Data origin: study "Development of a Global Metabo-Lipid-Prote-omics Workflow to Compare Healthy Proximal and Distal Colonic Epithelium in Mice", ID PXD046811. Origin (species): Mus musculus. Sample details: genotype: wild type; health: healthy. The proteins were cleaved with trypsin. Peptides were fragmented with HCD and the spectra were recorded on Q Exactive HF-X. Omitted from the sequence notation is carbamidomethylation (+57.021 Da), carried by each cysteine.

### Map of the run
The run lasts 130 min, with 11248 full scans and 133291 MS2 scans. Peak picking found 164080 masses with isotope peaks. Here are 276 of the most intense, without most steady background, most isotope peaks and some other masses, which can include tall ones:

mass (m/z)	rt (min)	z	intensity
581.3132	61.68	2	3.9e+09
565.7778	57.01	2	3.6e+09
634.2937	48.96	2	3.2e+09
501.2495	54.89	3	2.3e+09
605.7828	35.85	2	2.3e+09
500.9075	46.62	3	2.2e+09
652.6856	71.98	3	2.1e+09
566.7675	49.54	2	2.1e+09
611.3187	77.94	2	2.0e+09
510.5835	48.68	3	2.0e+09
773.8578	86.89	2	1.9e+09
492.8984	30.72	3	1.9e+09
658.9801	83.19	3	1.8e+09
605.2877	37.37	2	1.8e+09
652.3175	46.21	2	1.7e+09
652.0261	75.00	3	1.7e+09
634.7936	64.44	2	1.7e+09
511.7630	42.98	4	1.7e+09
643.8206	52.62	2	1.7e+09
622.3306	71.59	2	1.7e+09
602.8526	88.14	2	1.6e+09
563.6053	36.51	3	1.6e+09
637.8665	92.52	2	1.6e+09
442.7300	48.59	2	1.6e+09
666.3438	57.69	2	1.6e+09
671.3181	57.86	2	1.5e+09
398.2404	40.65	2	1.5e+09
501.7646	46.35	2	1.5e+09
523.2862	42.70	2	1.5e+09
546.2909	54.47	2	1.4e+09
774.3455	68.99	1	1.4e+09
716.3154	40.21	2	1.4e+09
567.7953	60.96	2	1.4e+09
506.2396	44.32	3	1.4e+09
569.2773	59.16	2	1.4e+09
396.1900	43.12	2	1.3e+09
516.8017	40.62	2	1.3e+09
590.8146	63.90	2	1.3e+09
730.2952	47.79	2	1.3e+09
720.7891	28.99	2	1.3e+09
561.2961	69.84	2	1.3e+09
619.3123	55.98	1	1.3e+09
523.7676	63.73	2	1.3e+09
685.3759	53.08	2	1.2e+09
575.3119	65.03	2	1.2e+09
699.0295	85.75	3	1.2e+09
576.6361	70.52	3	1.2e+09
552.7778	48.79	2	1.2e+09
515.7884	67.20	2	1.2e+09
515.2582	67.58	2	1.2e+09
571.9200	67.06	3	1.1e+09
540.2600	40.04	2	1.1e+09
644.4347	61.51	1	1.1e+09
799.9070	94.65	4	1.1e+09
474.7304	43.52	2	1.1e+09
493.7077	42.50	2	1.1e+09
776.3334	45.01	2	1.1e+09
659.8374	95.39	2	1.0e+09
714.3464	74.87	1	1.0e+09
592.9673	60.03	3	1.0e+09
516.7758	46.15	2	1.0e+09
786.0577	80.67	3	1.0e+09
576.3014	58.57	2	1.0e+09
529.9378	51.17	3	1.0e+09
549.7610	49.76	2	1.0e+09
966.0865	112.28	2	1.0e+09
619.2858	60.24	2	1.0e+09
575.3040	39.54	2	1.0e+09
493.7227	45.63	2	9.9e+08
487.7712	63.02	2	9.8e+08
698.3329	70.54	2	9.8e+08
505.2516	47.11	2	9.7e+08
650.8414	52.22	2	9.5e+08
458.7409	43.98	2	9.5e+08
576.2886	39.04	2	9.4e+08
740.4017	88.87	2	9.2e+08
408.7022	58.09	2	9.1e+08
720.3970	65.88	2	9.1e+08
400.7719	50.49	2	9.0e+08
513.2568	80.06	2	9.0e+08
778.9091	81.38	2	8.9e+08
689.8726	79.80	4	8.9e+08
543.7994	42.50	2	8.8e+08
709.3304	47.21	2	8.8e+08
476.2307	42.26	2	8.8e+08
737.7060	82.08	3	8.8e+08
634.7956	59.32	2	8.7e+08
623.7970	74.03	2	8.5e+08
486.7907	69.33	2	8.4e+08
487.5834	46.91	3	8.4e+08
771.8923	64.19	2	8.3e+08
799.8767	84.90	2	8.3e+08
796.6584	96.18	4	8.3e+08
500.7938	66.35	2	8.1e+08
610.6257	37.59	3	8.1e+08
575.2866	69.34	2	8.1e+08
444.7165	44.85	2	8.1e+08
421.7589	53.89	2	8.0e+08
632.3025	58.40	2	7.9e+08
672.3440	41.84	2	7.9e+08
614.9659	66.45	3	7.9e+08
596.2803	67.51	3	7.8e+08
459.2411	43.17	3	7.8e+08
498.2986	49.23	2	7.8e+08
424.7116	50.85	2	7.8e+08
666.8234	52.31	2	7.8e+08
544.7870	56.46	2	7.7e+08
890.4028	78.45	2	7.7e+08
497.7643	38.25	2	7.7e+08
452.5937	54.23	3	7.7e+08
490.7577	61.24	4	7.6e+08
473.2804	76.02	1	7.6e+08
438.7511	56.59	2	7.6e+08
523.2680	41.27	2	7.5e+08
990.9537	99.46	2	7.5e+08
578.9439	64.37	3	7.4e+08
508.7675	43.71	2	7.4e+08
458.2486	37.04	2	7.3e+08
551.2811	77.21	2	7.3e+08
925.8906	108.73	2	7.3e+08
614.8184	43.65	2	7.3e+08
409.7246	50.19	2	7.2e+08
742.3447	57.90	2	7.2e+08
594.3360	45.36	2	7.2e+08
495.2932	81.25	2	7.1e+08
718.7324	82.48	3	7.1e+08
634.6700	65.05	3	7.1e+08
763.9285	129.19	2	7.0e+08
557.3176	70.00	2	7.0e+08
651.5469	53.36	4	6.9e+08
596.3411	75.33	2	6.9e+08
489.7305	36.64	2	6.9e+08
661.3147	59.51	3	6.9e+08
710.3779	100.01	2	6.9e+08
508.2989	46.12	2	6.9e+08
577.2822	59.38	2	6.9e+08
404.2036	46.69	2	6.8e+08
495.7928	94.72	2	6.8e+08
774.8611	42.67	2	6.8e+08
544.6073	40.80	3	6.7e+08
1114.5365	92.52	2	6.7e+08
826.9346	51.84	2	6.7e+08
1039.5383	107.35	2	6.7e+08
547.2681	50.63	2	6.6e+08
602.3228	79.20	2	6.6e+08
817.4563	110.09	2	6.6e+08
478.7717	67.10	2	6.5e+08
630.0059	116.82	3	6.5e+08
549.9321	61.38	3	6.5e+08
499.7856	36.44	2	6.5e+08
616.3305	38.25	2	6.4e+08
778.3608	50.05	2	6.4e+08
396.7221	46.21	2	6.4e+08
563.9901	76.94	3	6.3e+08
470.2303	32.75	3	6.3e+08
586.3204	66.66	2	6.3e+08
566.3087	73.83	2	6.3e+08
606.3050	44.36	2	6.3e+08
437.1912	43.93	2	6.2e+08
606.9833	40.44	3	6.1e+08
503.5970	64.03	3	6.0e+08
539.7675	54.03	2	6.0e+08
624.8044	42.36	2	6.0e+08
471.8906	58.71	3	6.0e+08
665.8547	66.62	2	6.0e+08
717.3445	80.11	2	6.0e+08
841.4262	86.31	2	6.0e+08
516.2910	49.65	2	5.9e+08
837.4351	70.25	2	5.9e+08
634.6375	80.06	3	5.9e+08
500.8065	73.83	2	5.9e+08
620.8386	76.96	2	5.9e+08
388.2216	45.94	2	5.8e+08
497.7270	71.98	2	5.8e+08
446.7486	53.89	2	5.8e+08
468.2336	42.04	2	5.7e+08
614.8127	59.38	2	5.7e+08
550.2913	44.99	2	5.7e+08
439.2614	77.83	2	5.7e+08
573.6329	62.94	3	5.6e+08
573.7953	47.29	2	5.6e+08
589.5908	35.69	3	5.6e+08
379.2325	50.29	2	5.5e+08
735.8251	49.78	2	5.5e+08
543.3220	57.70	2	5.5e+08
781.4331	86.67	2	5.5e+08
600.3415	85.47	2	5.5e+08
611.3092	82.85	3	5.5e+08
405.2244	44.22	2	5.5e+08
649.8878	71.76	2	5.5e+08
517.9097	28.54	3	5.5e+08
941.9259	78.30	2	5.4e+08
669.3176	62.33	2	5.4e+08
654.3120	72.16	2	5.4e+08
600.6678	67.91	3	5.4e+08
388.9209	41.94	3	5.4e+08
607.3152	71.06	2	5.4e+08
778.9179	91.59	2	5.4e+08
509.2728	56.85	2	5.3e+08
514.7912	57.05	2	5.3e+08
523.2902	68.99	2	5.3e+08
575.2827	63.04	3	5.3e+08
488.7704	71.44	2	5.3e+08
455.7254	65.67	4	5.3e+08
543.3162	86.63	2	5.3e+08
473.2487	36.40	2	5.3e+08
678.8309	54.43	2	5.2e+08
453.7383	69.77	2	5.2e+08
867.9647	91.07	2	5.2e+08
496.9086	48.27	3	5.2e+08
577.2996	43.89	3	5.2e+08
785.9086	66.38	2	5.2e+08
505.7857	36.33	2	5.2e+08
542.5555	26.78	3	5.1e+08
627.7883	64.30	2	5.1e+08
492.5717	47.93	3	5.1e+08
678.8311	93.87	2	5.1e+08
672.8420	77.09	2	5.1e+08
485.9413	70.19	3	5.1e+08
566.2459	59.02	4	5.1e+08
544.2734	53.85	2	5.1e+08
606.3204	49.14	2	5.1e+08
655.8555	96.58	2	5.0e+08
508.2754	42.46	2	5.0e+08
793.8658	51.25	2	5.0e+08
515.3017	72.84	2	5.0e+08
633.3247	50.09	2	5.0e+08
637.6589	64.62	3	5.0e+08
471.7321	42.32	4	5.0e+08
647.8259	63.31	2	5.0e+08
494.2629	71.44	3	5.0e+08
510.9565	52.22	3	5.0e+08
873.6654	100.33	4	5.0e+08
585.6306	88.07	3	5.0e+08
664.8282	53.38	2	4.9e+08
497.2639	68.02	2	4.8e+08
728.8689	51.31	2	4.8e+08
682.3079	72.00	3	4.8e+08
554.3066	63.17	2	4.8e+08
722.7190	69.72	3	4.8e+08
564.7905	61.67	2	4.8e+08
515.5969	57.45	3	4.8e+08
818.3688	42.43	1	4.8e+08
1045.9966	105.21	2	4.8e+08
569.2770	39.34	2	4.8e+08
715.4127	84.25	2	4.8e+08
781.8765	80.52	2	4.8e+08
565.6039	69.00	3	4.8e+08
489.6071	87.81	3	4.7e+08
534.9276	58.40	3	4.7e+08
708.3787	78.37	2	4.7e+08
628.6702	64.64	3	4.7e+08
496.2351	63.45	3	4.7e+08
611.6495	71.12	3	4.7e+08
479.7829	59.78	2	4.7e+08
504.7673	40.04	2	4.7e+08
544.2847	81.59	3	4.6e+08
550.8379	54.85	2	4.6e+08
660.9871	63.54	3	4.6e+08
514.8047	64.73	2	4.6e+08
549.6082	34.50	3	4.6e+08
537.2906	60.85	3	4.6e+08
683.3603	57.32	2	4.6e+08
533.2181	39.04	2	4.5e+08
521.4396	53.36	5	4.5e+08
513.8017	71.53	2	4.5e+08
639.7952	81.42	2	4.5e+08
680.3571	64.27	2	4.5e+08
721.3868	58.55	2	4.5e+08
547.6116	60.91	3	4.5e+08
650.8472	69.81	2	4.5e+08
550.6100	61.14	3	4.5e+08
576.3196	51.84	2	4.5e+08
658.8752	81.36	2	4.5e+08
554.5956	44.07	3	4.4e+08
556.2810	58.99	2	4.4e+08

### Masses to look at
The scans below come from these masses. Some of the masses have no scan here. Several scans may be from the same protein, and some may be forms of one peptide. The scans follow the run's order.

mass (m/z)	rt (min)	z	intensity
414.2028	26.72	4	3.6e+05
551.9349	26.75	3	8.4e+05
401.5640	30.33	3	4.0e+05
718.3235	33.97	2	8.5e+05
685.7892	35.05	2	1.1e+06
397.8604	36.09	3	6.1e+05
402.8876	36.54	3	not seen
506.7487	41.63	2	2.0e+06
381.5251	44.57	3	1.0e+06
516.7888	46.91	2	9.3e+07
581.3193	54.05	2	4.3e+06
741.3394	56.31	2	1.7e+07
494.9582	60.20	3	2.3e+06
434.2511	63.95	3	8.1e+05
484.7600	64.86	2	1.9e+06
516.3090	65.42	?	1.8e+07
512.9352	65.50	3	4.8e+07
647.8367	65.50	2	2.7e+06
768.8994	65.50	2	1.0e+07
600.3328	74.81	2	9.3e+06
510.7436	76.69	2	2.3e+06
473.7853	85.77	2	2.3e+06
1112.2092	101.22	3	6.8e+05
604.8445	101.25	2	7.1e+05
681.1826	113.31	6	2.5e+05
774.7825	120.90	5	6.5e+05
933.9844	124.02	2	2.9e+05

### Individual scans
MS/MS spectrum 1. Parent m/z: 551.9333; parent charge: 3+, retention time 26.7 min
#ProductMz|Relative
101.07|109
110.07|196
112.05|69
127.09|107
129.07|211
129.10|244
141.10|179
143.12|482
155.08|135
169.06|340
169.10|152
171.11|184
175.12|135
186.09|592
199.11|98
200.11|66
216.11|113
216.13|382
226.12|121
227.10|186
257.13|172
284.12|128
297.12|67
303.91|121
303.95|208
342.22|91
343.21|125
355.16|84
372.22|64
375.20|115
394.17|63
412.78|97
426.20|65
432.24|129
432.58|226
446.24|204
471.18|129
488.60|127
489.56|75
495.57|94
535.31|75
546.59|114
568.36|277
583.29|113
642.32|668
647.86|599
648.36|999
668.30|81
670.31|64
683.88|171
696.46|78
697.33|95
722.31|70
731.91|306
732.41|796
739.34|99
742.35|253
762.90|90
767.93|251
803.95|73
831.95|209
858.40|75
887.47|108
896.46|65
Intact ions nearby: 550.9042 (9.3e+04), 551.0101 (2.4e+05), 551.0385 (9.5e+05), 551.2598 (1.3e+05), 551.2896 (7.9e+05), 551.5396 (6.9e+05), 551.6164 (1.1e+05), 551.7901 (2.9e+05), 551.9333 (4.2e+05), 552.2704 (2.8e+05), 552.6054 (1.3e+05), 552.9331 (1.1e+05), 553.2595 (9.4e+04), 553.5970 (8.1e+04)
Assigned peaks: 175.12: y1 | 375.20: y3 | 446.24: y4 | 583.29: y5 | 697.33: y6 | 742.35: y13++ | 171.11: b2 | 858.40: b8 | 355.16: b4-H2O | 143.12: a2 | 110.07: Imm-H
Potential peptides:
1) GLDSNKNEVNHAAER (fairly high)
From: Leucine-rich repeat-containing protein 1 (Lrrc1, Q80VQ1)

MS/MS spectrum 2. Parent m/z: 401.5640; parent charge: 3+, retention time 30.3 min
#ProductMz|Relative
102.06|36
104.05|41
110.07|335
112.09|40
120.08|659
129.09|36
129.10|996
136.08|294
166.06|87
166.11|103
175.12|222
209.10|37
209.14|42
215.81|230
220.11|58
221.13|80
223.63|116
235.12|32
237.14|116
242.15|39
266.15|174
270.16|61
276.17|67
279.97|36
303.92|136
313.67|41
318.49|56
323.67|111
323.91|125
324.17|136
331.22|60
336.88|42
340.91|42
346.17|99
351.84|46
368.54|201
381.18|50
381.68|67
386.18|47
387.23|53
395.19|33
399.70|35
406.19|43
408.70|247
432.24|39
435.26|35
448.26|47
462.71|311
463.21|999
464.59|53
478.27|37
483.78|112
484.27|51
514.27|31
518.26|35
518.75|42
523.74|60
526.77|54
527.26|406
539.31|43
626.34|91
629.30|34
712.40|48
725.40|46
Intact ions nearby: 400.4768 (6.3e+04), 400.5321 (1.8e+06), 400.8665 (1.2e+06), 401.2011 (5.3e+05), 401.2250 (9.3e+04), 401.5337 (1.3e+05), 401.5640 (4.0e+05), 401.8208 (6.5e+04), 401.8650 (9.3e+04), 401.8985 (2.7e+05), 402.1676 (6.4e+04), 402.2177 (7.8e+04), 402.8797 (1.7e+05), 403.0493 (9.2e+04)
Assigned peaks: 175.12: y1 | 539.31: y5 | 270.16: y5++ | 626.34: y6 | 313.67: y6++ | 725.40: y7 | 448.26: y9++ | 483.78: y10++ | 368.54: y11+++ | 237.14: b2 | 478.27: b5 | 209.14: a2 | 110.07: Imm-H | 112.09: Imm-R-NH3
Potential peptides:
1) VHAGLVSHGAVR (fairly high)
From: Transmembrane protease serine 5 (Tmprss5, Q9ER04)

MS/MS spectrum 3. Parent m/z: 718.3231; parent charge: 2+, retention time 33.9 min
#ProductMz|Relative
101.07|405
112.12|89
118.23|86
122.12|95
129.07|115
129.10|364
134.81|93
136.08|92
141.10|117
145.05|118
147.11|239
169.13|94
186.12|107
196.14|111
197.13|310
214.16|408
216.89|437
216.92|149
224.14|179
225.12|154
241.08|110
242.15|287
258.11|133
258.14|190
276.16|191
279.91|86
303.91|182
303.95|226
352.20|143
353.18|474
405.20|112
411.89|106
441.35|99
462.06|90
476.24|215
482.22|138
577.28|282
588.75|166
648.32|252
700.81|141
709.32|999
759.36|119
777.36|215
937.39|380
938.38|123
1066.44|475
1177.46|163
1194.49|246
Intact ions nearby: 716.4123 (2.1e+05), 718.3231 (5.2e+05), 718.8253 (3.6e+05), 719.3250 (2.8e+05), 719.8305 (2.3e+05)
Assigned peaks: 147.11: y1 | 276.16: y2 | 405.20: y3 | 476.24: y4 | 577.28: y5 | 648.32: y6 | 777.36: y7 | 937.39: y8 | 1066.44: y9 | 1194.49: y10 | 242.15: b2 | 129.10: y1-H2O | 258.14: y2-H2O | 759.36: y7-H2O | 1177.46: y10-NH3 | 588.75: y10-H2O++ | 224.14: b2-H2O | 225.12: b2-NH3 | 352.20: b3-H2O | 353.18: b3-NH3 | 482.22: b4-NH3 | 101.07: a1 | 214.16: a2 | 709.32: precursor-H2O++
Potential peptides:
1) QLQECEATAEEK (high)
From: Mitotic spindle assembly checkpoint protein MAD1 (Mad1l1, Q9WTX8)

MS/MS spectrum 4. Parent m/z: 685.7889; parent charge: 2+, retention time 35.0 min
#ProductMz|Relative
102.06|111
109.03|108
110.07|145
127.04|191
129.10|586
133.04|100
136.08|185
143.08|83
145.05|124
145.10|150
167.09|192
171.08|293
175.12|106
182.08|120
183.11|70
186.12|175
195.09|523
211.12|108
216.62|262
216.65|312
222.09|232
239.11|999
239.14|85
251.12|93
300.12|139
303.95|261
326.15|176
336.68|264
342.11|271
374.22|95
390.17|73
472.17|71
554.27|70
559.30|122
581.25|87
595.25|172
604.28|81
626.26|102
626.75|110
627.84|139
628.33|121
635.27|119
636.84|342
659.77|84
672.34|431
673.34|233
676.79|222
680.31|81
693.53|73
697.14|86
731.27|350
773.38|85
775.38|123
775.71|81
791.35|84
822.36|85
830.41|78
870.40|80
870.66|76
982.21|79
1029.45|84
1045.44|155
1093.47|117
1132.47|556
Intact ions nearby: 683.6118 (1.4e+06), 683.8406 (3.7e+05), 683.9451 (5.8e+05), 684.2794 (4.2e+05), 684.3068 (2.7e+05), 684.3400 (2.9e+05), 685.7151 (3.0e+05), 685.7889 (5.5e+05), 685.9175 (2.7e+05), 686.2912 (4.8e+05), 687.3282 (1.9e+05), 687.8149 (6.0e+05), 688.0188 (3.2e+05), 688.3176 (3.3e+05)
Assigned peaks: 182.08: y1 | 342.11: y2 | 731.27: y5 | 1045.44: y8 | 1132.47: y9 | 635.27: y10++ | 239.11: b2 | 326.15: b3 | 1029.45: b9 | 595.25: b10++ | 626.26: y10-H2O++ | 626.75: y10-NH3++ | 211.12: a2 | 676.79: precursor-H2O++ | 390.17: int. PYE | 102.06: Imm-E | 110.07: Imm-H | 133.04: Imm-C(cam) | 136.08: Imm-Y
Potential peptides:
1) THSGEKPYECY (high)
From: Transcriptional repressor CTCF (Ctcf, Q61164)

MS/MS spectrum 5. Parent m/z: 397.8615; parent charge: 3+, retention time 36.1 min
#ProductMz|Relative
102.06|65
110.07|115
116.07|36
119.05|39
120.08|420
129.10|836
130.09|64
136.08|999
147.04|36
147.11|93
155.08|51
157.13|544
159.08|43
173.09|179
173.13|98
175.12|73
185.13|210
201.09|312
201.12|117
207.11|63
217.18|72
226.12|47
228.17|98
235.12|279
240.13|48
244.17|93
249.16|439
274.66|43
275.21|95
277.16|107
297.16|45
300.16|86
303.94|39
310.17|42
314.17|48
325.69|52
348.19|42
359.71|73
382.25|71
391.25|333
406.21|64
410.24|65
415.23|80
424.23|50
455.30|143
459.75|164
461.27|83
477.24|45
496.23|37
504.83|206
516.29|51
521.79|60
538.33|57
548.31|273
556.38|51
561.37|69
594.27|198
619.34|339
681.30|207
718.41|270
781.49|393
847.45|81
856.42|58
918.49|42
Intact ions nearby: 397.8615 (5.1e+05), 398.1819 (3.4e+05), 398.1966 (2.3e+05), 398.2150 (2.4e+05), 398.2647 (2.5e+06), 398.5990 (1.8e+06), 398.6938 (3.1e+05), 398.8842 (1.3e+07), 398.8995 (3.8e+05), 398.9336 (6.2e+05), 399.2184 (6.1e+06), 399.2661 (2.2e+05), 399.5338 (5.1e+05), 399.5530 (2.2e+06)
Assigned peaks: 147.11: y1 | 856.42: y8 | 129.10: y1-H2O | 130.09: y1-NH3 | 207.11: a2 | 102.06: Imm-E | 110.07: Imm-H | 120.08: Imm-F
Potential peptides:
1) FSTGTDEHGLK (low)
From: Methionine--tRNA ligase, mitochondrial (Mars2, Q499X9), if the peptide is right

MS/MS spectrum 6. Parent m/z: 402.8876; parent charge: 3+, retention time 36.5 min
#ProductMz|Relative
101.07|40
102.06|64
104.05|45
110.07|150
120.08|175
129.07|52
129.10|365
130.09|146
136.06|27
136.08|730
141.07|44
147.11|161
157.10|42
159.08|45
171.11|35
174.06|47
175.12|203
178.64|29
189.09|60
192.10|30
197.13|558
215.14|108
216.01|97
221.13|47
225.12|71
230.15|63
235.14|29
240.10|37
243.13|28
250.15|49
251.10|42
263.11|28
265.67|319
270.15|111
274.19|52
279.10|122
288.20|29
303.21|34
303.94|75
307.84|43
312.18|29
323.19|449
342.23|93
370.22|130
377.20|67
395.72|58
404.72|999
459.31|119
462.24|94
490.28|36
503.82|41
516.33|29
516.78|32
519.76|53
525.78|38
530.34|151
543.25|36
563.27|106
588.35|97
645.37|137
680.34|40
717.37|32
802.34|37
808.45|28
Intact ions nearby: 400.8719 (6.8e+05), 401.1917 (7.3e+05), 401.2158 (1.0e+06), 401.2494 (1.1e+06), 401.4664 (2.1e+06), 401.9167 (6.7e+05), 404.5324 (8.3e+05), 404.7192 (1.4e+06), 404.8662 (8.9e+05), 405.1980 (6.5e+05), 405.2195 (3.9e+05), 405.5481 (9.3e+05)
Assigned peaks: 147.11: y1 | 377.20: y3 | 490.28: y4 | 525.78: y8++ | 250.15: b4++ | 717.37: b5 | 129.10: y1-H2O | 130.09: y1-NH3 | 516.78: y8-H2O++ | 102.06: Imm-E
Potential peptides:
1) RKVDW(+31.99)LTEK (low)
From: Eukaryotic initiation factor 4A-I (Eif4a1, P60843) (or a close relative), if the peptide is right

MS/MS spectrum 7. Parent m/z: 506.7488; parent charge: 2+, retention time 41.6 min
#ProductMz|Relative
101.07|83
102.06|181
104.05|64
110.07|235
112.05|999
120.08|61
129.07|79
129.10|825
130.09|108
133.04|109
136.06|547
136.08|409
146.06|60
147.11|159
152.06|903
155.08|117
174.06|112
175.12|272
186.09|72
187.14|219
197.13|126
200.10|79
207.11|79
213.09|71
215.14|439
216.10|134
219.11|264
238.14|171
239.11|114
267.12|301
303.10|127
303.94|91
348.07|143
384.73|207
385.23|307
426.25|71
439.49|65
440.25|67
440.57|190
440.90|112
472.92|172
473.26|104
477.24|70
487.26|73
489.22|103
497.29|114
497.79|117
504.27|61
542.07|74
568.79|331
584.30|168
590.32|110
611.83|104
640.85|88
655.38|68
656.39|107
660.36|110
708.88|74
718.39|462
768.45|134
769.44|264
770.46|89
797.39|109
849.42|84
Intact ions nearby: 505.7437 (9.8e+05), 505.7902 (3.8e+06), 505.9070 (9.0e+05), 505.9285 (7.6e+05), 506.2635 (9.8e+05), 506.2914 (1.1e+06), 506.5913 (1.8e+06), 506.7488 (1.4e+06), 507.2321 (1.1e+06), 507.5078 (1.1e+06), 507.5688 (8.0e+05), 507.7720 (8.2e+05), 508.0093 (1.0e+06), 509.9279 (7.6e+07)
Assigned peaks: 175.12: y1 | 477.24: y4 | 590.32: y5 | 718.39: y7 | 849.42: y8 | 267.12: a2 | 101.07: Imm-Q | 104.05: Imm-M | 136.08: Imm-Y
Potential peptides:
1) YMGALSQSR (fairly high)
From: Hydroxylysine kinase (Hykk, Q5U5V2)

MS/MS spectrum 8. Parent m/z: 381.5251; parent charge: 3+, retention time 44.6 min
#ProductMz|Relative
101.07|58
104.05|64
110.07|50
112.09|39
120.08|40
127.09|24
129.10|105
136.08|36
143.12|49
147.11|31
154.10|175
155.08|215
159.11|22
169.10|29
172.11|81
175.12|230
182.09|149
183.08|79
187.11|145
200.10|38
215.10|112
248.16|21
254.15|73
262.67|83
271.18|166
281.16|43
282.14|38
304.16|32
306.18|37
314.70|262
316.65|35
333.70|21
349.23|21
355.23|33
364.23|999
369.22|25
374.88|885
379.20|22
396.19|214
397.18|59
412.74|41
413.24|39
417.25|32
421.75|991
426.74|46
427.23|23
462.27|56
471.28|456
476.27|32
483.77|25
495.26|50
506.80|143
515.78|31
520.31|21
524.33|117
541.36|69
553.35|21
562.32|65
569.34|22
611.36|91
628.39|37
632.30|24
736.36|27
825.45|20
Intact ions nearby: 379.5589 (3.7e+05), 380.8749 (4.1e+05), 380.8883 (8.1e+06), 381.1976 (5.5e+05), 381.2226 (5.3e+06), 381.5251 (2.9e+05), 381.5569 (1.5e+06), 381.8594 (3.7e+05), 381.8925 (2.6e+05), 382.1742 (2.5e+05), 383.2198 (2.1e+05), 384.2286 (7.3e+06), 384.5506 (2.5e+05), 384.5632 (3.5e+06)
Assigned peaks: 147.11: y1 | 248.16: y2 | 379.20: y3 | 304.16: y5++ | 736.36: y6 | 129.10: y1-H2O | 104.05: Imm-M | 120.08: Imm-F
Potential peptides:
1) MFKEEVMTK (fairly high)
From: Hydroxylysine kinase (Hykk, Q5U5V2)

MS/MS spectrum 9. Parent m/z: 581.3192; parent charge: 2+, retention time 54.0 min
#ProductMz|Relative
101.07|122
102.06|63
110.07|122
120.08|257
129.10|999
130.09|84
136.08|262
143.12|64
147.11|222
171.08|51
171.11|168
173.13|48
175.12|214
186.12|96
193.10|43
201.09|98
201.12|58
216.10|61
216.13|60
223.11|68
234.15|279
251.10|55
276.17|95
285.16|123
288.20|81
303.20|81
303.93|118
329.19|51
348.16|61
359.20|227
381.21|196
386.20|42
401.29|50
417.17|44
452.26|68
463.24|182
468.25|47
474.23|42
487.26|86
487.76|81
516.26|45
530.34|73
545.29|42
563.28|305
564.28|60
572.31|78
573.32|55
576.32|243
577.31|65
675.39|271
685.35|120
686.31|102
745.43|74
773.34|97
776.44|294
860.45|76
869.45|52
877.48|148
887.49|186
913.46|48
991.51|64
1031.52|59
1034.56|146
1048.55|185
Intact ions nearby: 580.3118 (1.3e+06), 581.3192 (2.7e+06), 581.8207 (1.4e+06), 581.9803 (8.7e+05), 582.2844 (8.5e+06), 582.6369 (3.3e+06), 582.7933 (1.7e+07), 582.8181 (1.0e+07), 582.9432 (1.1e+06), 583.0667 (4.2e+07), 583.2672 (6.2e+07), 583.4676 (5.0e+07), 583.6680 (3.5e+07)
Assigned peaks: 147.11: y1 | 303.20: y3 | 463.24: y4 | 576.32: y5 | 675.39: y6 | 776.44: y7 | 877.48: y8 | 1048.55: y10 | 171.11: b2 | 285.16: b3 | 386.20: b4 | 129.10: y1-H2O | 130.09: y1-NH3 | 860.45: y8-NH3 | 487.26: y9-H2O++ | 487.76: y9-NH3++ | 1031.52: y10-NH3 | 516.26: y10-NH3++ | 143.12: a2
Potential peptides:
1) LGNTTVICGVK (high)
From: Exosome complex component RRP43 (Exosc8, Q9D753)

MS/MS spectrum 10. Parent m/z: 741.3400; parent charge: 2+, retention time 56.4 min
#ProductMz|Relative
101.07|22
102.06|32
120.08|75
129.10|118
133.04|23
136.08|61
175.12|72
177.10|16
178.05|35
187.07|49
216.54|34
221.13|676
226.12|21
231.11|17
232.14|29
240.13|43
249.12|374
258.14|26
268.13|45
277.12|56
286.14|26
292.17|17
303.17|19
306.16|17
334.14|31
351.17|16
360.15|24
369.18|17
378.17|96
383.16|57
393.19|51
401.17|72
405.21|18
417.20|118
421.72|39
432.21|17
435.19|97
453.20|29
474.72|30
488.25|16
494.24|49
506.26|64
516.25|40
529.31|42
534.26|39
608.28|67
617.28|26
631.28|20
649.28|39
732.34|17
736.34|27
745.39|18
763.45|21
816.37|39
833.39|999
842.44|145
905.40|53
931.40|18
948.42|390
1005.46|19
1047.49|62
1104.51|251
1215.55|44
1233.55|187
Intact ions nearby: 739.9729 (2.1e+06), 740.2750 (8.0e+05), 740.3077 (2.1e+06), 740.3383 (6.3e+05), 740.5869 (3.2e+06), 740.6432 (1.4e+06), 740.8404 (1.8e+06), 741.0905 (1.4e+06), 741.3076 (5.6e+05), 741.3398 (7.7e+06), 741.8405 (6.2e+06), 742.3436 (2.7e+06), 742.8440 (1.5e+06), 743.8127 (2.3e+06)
Assigned peaks: 175.12: y1 | 306.16: y2 | 393.19: y3 | 494.24: y4 | 608.28: y5 | 736.34: y6 | 833.39: y7 | 417.20: y7++ | 948.42: y8 | 474.72: y8++ | 1047.49: y9 | 1104.51: y10 | 1233.55: y11 | 617.28: y11++ | 249.12: b2 | 378.17: b3 | 435.19: b4 | 534.26: b5 | 649.28: b6 | 816.37: y7-NH3 | 931.40: y8-NH3 | 1215.55: y11-H2O | 231.11: b2-H2O | 360.15: b3-H2O | 516.25: b5-H2O | 631.28: b6-H2O | 221.13: a2 | 506.26: a5 | 187.07: int. EG | 226.12: int. PQ | 268.13: int. EGV-H2O | 277.12: int. FE | 286.14: int. EGV | 334.14: int. FEG | 369.18: int. GVDP | 401.17: int. EGVD | 101.07: Imm-Q | 102.06: Imm-E | 120.08: Imm-F
Potential peptides:
1) TFEGVDPQNTSMR (high)
From: Rab GDP dissociation inhibitor alpha (Gdi1, P50396)

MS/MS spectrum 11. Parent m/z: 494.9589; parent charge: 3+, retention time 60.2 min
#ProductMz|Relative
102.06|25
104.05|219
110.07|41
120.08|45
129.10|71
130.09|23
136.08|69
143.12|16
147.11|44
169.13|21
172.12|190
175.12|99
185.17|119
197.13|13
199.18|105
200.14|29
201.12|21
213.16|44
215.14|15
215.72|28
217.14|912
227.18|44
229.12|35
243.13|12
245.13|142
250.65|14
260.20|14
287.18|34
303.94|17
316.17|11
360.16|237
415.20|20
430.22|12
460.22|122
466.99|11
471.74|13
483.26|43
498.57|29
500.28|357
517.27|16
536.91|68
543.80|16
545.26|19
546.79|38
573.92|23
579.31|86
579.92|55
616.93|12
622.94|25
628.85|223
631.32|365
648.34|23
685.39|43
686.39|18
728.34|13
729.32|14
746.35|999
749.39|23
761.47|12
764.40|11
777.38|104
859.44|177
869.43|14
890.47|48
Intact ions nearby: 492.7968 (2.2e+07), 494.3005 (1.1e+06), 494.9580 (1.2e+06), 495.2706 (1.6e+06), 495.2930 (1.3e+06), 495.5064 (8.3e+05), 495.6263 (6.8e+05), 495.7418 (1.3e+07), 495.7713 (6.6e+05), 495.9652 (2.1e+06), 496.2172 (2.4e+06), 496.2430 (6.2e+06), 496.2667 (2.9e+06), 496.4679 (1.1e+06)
Assigned peaks: 175.12: y1 | 859.44: y8 | 430.22: y8++ | 543.80: y10++ | 579.31: y11++ | 628.85: y12++ | 685.39: y13++ | 227.18: b2 | 199.18: a2 | 104.05: Imm-M
Potential peptides:
1) LLVAARPTAVNMAR (fairly high)
From: Methylthioribose-1-phosphate isomerase (Mri1, Q9CQT1)
Another precursor seems to contribute: MIDMPVER (2+), giving 245.13: b2 | 360.16: b3 | 500.28: y4 | 631.32: y5 | 746.35: y6

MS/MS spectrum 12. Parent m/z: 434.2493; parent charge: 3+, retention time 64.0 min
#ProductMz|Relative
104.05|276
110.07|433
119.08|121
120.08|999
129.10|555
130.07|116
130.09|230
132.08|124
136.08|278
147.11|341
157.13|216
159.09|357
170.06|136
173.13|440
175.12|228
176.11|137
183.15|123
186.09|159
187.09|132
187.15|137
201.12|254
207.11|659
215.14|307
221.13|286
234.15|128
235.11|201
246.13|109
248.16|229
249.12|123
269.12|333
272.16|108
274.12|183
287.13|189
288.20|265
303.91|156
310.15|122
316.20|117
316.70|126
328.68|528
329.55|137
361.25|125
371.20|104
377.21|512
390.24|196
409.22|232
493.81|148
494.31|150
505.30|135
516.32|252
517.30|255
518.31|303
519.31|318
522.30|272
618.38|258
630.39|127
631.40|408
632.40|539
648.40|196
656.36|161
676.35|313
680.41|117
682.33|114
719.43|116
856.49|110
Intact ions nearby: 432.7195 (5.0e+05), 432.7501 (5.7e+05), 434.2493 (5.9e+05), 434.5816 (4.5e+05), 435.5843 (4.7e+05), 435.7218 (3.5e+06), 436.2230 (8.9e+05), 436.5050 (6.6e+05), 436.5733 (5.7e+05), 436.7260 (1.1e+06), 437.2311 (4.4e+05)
Assigned peaks: 147.11: y1 | 248.16: y2 | 361.25: y3 | 648.40: y6 | 310.15: b3 | 409.22: b4 | 522.30: b5 | 129.10: y1-H2O | 130.09: y1-NH3 | 630.39: y6-H2O | 104.05: Imm-M | 110.07: Imm-H
Potential peptides:
1) ATHVIMSSLITK (high)
From: Putative monooxygenase p33MONOX (P33monox, Q9DBN4)

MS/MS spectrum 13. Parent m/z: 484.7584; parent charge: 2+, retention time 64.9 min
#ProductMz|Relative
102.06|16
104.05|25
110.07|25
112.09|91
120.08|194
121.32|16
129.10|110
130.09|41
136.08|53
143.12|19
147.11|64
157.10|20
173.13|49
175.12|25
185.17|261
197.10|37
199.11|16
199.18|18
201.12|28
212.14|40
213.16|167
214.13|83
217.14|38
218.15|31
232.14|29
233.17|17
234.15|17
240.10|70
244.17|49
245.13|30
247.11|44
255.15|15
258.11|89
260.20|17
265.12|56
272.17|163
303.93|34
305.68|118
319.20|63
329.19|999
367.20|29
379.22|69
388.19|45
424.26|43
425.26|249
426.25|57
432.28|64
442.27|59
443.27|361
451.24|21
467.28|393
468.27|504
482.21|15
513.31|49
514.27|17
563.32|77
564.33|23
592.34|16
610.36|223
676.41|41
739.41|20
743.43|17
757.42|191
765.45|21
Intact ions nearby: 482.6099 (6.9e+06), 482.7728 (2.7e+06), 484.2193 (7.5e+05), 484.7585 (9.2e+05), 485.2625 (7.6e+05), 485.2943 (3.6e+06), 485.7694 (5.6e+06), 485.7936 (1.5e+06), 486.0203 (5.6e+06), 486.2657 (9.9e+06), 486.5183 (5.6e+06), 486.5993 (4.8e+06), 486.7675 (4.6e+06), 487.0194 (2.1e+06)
Assigned peaks: 147.11: y1 | 218.15: y2 | 319.20: y3 | 432.28: y4 | 563.32: y5 | 676.41: y6 | 129.10: y1-H2O | 130.09: y1-NH3 | 201.12: y2-NH3 | 388.19: b3-H2O | 102.06: a1 | 265.12: a2 | 104.05: Imm-M | 136.08: Imm-Y
Potential peptides:
1) EYLMITAK (fairly high)
From: Hydroxylysine kinase (Hykk, Q5U5V2)

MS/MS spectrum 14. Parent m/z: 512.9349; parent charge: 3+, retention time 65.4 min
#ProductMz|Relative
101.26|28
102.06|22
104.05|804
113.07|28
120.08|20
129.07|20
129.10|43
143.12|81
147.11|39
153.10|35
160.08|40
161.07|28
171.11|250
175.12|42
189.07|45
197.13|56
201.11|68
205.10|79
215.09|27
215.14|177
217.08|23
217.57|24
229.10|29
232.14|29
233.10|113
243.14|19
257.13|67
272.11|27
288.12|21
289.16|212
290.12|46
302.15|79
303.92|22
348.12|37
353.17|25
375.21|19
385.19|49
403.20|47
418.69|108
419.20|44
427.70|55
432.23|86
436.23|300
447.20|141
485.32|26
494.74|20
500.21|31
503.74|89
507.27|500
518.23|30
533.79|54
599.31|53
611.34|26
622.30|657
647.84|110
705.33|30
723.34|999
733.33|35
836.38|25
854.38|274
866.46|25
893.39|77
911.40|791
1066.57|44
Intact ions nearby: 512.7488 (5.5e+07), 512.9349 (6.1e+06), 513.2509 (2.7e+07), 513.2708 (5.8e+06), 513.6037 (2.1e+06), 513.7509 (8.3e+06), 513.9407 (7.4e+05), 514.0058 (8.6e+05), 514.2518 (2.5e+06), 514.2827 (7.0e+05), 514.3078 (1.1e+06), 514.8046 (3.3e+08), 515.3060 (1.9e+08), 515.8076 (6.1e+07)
Assigned peaks: 147.11: y1 | 866.46: y7 | 1066.57: y9 | 533.79: y9++ | 599.31: y10++ | 647.84: y11++ | 243.14: b2 | 129.10: y1-H2O | 432.23: y4-H2O | 102.06: a1 | 215.14: a2 | 104.05: Imm-M
Potential peptides:
1) EIPMTVYRPAMTK (fairly high)
From: Isoform 2 of Periostin (Postn, Q62009-2) (or a close relative)
Another precursor seems to contribute: LGMTDAFGGR (2+), giving 171.11: b2 | 175.12: y1 | 232.14: y2 | 289.16: y3 | 302.15: b3 | 403.20: b4 | 436.23: y4 | 507.27: y5 | 518.23: b5 | 622.30: y6 | 723.34: y7 | 854.38: y8 | 911.40: y9

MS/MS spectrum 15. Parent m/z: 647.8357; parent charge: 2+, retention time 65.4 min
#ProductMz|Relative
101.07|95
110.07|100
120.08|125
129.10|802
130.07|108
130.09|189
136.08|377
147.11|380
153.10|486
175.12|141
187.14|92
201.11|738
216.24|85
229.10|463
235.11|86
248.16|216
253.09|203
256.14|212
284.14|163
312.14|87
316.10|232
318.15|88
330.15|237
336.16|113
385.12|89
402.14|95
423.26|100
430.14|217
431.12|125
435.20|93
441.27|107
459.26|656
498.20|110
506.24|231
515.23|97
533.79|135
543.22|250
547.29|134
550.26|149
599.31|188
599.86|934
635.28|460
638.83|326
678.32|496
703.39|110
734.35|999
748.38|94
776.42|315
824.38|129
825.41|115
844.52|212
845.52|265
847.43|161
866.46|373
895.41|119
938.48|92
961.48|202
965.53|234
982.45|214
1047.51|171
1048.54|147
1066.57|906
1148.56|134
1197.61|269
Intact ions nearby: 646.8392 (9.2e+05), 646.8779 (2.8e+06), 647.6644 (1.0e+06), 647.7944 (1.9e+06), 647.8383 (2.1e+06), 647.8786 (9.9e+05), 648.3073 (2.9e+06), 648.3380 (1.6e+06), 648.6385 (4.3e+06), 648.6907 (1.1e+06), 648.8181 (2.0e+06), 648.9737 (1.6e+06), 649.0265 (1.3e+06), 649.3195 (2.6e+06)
Against scan 14, this peptide measures about 242.13 Da lighter. Shared peaks include that scan's y1, y7, y9, y9++ and y10++.
Assigned peaks: 147.11: y1 | 248.16: y2 | 547.29: y5 | 703.39: y6 | 866.46: y7 | 965.53: y8 | 1066.57: y9 | 533.79: y9++ | 1197.61: y10 | 599.31: y10++ | 229.10: b2 | 330.15: b3 | 748.38: b6 | 1047.51: b9 | 1148.56: b10 | 129.10: y1-H2O | 130.09: y1-NH3 | 312.14: b3-H2O | 201.11: a2 | 638.83: precursor-H2O++ | 136.08: Imm-Y
Potential peptides:
1) PMTVYRPAMTK (high)
From: Isoform 2 of Periostin (Postn, Q62009-2) (or a close relative)

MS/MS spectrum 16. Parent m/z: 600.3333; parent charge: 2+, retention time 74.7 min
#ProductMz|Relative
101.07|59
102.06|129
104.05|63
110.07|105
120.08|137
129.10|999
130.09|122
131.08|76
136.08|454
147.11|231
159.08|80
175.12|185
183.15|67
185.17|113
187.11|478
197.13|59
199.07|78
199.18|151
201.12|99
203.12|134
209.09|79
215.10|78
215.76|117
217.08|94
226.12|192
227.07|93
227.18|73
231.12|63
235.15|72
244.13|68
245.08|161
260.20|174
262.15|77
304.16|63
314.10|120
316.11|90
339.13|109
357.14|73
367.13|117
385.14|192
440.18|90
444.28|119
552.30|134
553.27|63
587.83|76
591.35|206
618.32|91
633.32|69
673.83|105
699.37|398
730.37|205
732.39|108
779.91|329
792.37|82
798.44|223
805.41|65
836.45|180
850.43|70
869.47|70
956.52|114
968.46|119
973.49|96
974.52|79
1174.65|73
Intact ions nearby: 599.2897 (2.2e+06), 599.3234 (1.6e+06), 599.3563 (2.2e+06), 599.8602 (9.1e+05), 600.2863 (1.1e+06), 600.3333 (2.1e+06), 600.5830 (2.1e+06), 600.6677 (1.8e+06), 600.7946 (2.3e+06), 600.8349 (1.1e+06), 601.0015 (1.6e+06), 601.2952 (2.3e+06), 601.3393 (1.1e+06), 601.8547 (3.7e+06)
Assigned peaks: 175.12: y1 | 262.15: y2 | 956.52: y8 | 244.13: b2 | 226.12: b2-H2O
Potential peptides:
1) KDSPWVKPSR (fairly high)
From: Histone-lysine N-methyltransferase EHMT2 (Ehmt2, Q9Z148)
Another precursor seems to contribute: EDSAVFYELK (2+), giving 147.11: y1 | 245.08: b2 | 260.20: y2 | 552.30: y4 | 699.37: y5 | 798.44: y6 | 869.47: y7

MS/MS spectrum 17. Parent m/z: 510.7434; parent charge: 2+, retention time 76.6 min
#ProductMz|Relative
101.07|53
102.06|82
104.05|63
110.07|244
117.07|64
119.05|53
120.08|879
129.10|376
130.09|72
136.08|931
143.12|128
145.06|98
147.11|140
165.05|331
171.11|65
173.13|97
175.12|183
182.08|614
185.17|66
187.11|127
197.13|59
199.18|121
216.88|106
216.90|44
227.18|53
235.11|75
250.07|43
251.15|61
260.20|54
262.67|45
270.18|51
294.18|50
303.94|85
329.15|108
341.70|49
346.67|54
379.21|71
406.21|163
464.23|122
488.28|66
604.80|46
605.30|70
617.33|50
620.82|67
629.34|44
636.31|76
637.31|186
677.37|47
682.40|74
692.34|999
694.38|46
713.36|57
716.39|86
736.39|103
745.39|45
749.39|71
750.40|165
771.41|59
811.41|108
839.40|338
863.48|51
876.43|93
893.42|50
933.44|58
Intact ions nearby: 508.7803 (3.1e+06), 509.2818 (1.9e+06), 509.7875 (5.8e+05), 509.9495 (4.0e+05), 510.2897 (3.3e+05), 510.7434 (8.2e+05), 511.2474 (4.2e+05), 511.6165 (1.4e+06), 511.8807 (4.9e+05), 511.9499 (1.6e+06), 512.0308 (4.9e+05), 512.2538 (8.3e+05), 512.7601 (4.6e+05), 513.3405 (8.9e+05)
Assigned peaks: 182.08: y1 | 329.15: y2 | 713.36: y5 | 876.43: y6 | 933.44: y7 | 145.06: b2 | 464.23: b4 | 692.34: b6 | 346.67: b6++ | 839.40: b7 | 117.07: a2 | 811.41: a7 | 120.08: Imm-F | 136.08: Imm-Y
Potential peptides:
1) SGYRIDFY (high)
From: Protein SET (Set, Q9EQU5)

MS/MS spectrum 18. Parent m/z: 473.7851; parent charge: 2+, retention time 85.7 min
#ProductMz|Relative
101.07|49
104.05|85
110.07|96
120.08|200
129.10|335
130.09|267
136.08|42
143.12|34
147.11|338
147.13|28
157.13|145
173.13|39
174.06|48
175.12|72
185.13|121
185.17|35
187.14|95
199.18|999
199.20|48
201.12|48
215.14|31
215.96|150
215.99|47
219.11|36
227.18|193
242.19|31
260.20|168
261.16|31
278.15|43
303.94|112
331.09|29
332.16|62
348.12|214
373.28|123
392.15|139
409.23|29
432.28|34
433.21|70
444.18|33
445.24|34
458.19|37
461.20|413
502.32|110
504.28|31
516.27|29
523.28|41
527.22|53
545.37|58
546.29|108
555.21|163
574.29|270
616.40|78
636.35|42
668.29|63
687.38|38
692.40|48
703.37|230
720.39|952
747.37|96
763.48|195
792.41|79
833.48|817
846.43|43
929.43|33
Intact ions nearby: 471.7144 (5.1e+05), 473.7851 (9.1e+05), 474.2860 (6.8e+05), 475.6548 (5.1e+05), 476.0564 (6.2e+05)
Assigned peaks: 147.11: y1 | 260.20: y2 | 373.28: y3 | 502.32: y4 | 833.48: y7 | 445.24: b4 | 574.29: b5 | 687.38: b6 | 129.10: y1-H2O | 130.09: y1-NH3 | 242.19: y2-H2O | 546.29: a5 | 332.16: int. PYA | 461.20: int. PYAE | 136.08: Imm-Y
Potential peptides:
1) LPYAELIK (fairly high)
From: Enpp5 protein (Enpp5, Q5FWJ8)

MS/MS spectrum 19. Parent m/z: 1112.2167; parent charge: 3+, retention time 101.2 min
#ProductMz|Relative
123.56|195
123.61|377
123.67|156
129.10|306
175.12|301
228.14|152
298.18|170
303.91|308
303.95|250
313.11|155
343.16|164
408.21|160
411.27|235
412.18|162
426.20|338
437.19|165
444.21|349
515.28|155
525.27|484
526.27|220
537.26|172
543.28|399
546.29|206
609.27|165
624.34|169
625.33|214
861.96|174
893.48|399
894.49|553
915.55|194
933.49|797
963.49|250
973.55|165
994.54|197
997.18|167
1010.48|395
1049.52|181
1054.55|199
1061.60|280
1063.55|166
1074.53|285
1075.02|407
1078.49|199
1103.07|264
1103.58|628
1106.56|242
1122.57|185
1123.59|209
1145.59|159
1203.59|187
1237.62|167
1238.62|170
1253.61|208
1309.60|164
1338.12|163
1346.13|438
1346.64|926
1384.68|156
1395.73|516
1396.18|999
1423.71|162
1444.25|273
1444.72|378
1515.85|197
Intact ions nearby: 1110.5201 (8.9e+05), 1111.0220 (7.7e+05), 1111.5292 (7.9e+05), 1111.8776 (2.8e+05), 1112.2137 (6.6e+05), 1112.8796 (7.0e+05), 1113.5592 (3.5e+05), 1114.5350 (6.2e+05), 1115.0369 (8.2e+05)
Assigned peaks: 175.12: y1 | 546.29: y4 | 994.54: y8 | 1122.57: y9 | 1237.62: y10 | 1423.71: y11 | 1010.48: y17++ | 1074.53: y18++ | 1253.61: y21++ | 1346.13: y23++ | 343.16: b3 | 444.21: b4 | 543.28: b5 | 426.20: b4-H2O | 525.27: b5-H2O | 624.34: b6-H2O | 625.33: b6-NH3 | 1238.62: y10 iso1 | 1346.64: y23++ iso1
Potential peptides:
1) LDNTVVGQTAWKPCGPNAWDQSFTLELER isolated at M+2 (low)
2) LDNTVVGQ(+0.98)TAWKPCGPNAWDQSFTLELER isolated at M+1 (very low)
Deamidation and a 13C precursor both add about 1 Da.
From: Serine/threonine-protein kinase N1 (Pkn1, P70268)

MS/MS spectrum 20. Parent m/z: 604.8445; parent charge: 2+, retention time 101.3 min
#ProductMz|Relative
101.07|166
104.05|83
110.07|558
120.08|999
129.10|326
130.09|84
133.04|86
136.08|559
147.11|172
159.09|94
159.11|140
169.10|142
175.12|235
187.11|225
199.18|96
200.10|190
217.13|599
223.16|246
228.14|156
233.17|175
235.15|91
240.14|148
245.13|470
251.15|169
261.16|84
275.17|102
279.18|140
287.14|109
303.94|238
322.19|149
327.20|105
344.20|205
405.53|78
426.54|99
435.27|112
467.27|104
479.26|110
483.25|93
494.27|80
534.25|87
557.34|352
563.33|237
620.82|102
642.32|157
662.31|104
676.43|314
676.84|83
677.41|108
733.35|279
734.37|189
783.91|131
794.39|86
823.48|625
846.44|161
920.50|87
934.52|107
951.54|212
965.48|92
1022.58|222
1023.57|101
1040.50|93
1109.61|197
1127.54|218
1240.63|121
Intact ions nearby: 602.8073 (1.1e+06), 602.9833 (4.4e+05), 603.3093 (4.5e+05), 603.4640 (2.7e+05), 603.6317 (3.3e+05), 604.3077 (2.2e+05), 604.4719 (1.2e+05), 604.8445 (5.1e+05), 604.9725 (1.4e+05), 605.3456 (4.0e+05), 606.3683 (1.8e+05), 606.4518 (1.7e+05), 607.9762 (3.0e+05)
Assigned peaks: 175.12: y1 | 322.19: y2 | 435.27: y3 | 563.33: y4 | 823.48: y6 | 951.54: y7 | 1022.58: y8 | 1109.61: y9 | 187.11: b2 | 934.52: y7-NH3 | 169.10: b2-H2O | 240.14: b3-H2O | 159.11: a2 | 287.14: int. SAQ | 101.07: Imm-Q | 120.08: Imm-F
Potential peptides:
1) VSAQFLQLFR (high)
From: Methionine--tRNA ligase, mitochondrial (Mars2, Q499X9)

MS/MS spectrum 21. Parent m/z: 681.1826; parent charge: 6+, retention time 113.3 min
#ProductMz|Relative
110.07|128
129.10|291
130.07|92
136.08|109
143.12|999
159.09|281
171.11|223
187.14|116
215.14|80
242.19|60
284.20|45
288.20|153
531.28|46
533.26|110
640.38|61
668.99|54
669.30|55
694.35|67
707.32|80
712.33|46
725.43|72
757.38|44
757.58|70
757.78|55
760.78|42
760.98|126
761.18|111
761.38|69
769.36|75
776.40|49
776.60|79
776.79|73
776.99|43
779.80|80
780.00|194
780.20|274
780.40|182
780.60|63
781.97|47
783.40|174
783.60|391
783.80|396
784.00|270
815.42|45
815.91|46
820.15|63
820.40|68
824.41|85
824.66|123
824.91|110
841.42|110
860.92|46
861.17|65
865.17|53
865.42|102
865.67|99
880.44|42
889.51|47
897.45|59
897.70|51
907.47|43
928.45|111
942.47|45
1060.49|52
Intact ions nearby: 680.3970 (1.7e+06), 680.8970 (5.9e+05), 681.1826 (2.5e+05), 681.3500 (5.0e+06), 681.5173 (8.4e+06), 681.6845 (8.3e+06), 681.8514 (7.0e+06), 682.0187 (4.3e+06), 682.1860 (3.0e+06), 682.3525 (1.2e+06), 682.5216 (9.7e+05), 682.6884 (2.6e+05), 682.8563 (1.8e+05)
Assigned peaks: 288.20: y2 | 531.28: y4 | 694.35: y5 | 841.42: y6 | 942.47: y7 | 171.11: b2 | 284.20: b3 | 143.12: a2 | 110.07: Imm-H | 136.08: Imm-Y | 159.09: Imm-W
Potential peptides:
1) GILTLKYPIEHGVVTNWDDMEKIWYHTFYNELR isolated at M+1 (low)
From: Beta-actin-like protein 2 (Actbl2, Q8BFZ3), if the peptide is right

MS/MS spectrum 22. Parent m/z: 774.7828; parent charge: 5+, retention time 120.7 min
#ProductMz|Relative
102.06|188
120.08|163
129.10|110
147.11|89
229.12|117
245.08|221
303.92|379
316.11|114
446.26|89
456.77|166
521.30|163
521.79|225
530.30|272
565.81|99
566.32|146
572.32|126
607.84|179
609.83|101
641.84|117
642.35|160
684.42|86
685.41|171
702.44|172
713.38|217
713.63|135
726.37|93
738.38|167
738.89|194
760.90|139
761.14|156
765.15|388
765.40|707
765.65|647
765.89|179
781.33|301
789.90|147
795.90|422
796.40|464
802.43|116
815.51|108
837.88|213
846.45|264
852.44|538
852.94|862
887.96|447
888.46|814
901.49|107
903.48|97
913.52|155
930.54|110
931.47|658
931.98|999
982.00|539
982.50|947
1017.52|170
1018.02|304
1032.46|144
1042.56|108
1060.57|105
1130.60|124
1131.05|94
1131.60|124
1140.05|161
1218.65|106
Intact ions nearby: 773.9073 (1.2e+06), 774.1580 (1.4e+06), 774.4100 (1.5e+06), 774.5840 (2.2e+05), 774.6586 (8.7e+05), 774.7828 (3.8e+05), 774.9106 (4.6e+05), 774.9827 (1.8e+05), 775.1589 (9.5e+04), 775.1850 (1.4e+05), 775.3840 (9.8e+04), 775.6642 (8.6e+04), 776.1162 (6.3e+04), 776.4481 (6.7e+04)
Assigned peaks: 147.11: y1 | 1218.65: y11 | 609.83: y11++ | 789.90: y14++ | 846.45: y15++ | 781.33: b13++ | 837.88: b14++ | 1032.46: b17++ | 129.10: y1-H2O | 102.06: Imm-E | 120.08: Imm-F
Potential peptides:
1) RKDAEQSEEETEEIFNQILQTMPDIATFSSRPK isolated at M+2 (low)
From: Translation initiation factor IF-3, mitochondrial (Mtif3, Q9CZD5), if the peptide is right

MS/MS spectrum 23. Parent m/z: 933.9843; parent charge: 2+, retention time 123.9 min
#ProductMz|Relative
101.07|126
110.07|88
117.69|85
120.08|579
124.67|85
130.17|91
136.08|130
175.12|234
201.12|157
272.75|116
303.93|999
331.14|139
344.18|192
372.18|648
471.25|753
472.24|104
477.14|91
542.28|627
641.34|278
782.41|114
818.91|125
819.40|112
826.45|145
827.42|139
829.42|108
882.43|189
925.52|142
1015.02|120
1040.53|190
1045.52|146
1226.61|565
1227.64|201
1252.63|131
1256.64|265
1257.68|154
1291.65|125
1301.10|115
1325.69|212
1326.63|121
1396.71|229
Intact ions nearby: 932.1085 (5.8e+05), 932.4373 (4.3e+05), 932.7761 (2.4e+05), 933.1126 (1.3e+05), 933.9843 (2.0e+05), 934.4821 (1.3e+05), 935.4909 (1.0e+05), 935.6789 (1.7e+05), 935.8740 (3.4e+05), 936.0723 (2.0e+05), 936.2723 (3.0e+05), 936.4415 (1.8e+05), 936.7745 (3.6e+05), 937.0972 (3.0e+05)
Assigned peaks: 826.45: y8 | 925.52: y9 | 1040.53: y10 | 1226.61: y11 | 1325.69: y12 | 1396.71: y13 | 372.18: b3 | 471.25: b4 | 542.28: b5 | 641.34: b6 | 827.42: b7 | 344.18: a3 | 201.12: int. LS | 110.07: Imm-H
Potential peptides:
1) (+42.01)-TDLVAVWDVALSDGVHK (fairly high)
From: Fas apoptotic inhibitory molecule 1 (Faim, Q9WUD8)

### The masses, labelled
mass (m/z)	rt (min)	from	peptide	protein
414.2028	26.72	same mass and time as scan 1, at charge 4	GLDSNKNEVNHAAER	Lrrc1
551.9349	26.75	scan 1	GLDSNKNEVNHAAER	Lrrc1
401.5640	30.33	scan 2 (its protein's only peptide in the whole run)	VHAGLVSHGAVR	Tmprss5 (rests on one peptide)
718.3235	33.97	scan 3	QLQECEATAEEK	Mad1l1
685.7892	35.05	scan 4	THSGEKPYECY	Ctcf
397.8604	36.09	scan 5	FSTGTDEHGLK (uncertain)	Mars2, if the peptide is right
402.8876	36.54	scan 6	RKVDW(+31.99)LTEK (only a guess)	Eif4a1 (or a close relative), if the peptide is right
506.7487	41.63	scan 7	YMGALSQSR	Hykk
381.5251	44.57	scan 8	MFKEEVMTK	Hykk
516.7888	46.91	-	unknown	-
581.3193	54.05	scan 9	LGNTTVICGVK	Exosc8
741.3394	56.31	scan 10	TFEGVDPQNTSMR	Gdi1
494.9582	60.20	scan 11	LLVAARPTAVNMAR	Mri1
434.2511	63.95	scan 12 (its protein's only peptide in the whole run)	ATHVIMSSLITK	P33monox (rests on one peptide)
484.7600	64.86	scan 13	EYLMITAK	Hykk
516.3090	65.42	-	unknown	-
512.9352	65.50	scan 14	EIPMTVYRPAMTK	Postn (or a close relative)
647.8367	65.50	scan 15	PMTVYRPAMTK	Postn (or a close relative)
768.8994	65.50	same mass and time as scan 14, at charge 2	EIPMTVYRPAMTK	Postn (or a close relative)
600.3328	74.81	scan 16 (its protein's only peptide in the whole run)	KDSPWVKPSR	Ehmt2 (rests on one peptide)
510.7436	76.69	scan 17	SGYRIDFY	Set
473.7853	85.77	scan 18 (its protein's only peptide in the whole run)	LPYAELIK	Enpp5 (rests on one peptide)
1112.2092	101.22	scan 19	LDNTVVGQTAWKPCGPNAWDQSFTLELER isolated at M+2 (uncertain)	Pkn1
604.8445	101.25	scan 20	VSAQFLQLFR	Mars2
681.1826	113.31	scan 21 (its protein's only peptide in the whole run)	GILTLKYPIEHGVVTNWDDMEKIWYHTFYNELR isolated at M+1 (uncertain)	Actbl2, if the peptide is right (rests on one peptide)
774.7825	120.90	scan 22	RKDAEQSEEETEEIFNQILQTMPDIATFSSRPK isolated at M+2 (uncertain)	Mtif3, if the peptide is right
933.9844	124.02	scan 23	(+42.01)-TDLVAVWDVALSDGVHK	Faim

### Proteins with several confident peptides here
- Scans 7, 8 and 13: 3 peptides of Hydroxylysine kinase (Hykk, Q5U5V2). These scans cover residues 190-198, 209-217 and 335-342 of its 376 residues.
- Scans 14 and 15: 2 peptides of Isoform 2 of Periostin (Postn, Q62009-2). These scans cover residues 665-677 of its 811 residues. Each could also come from a close relative.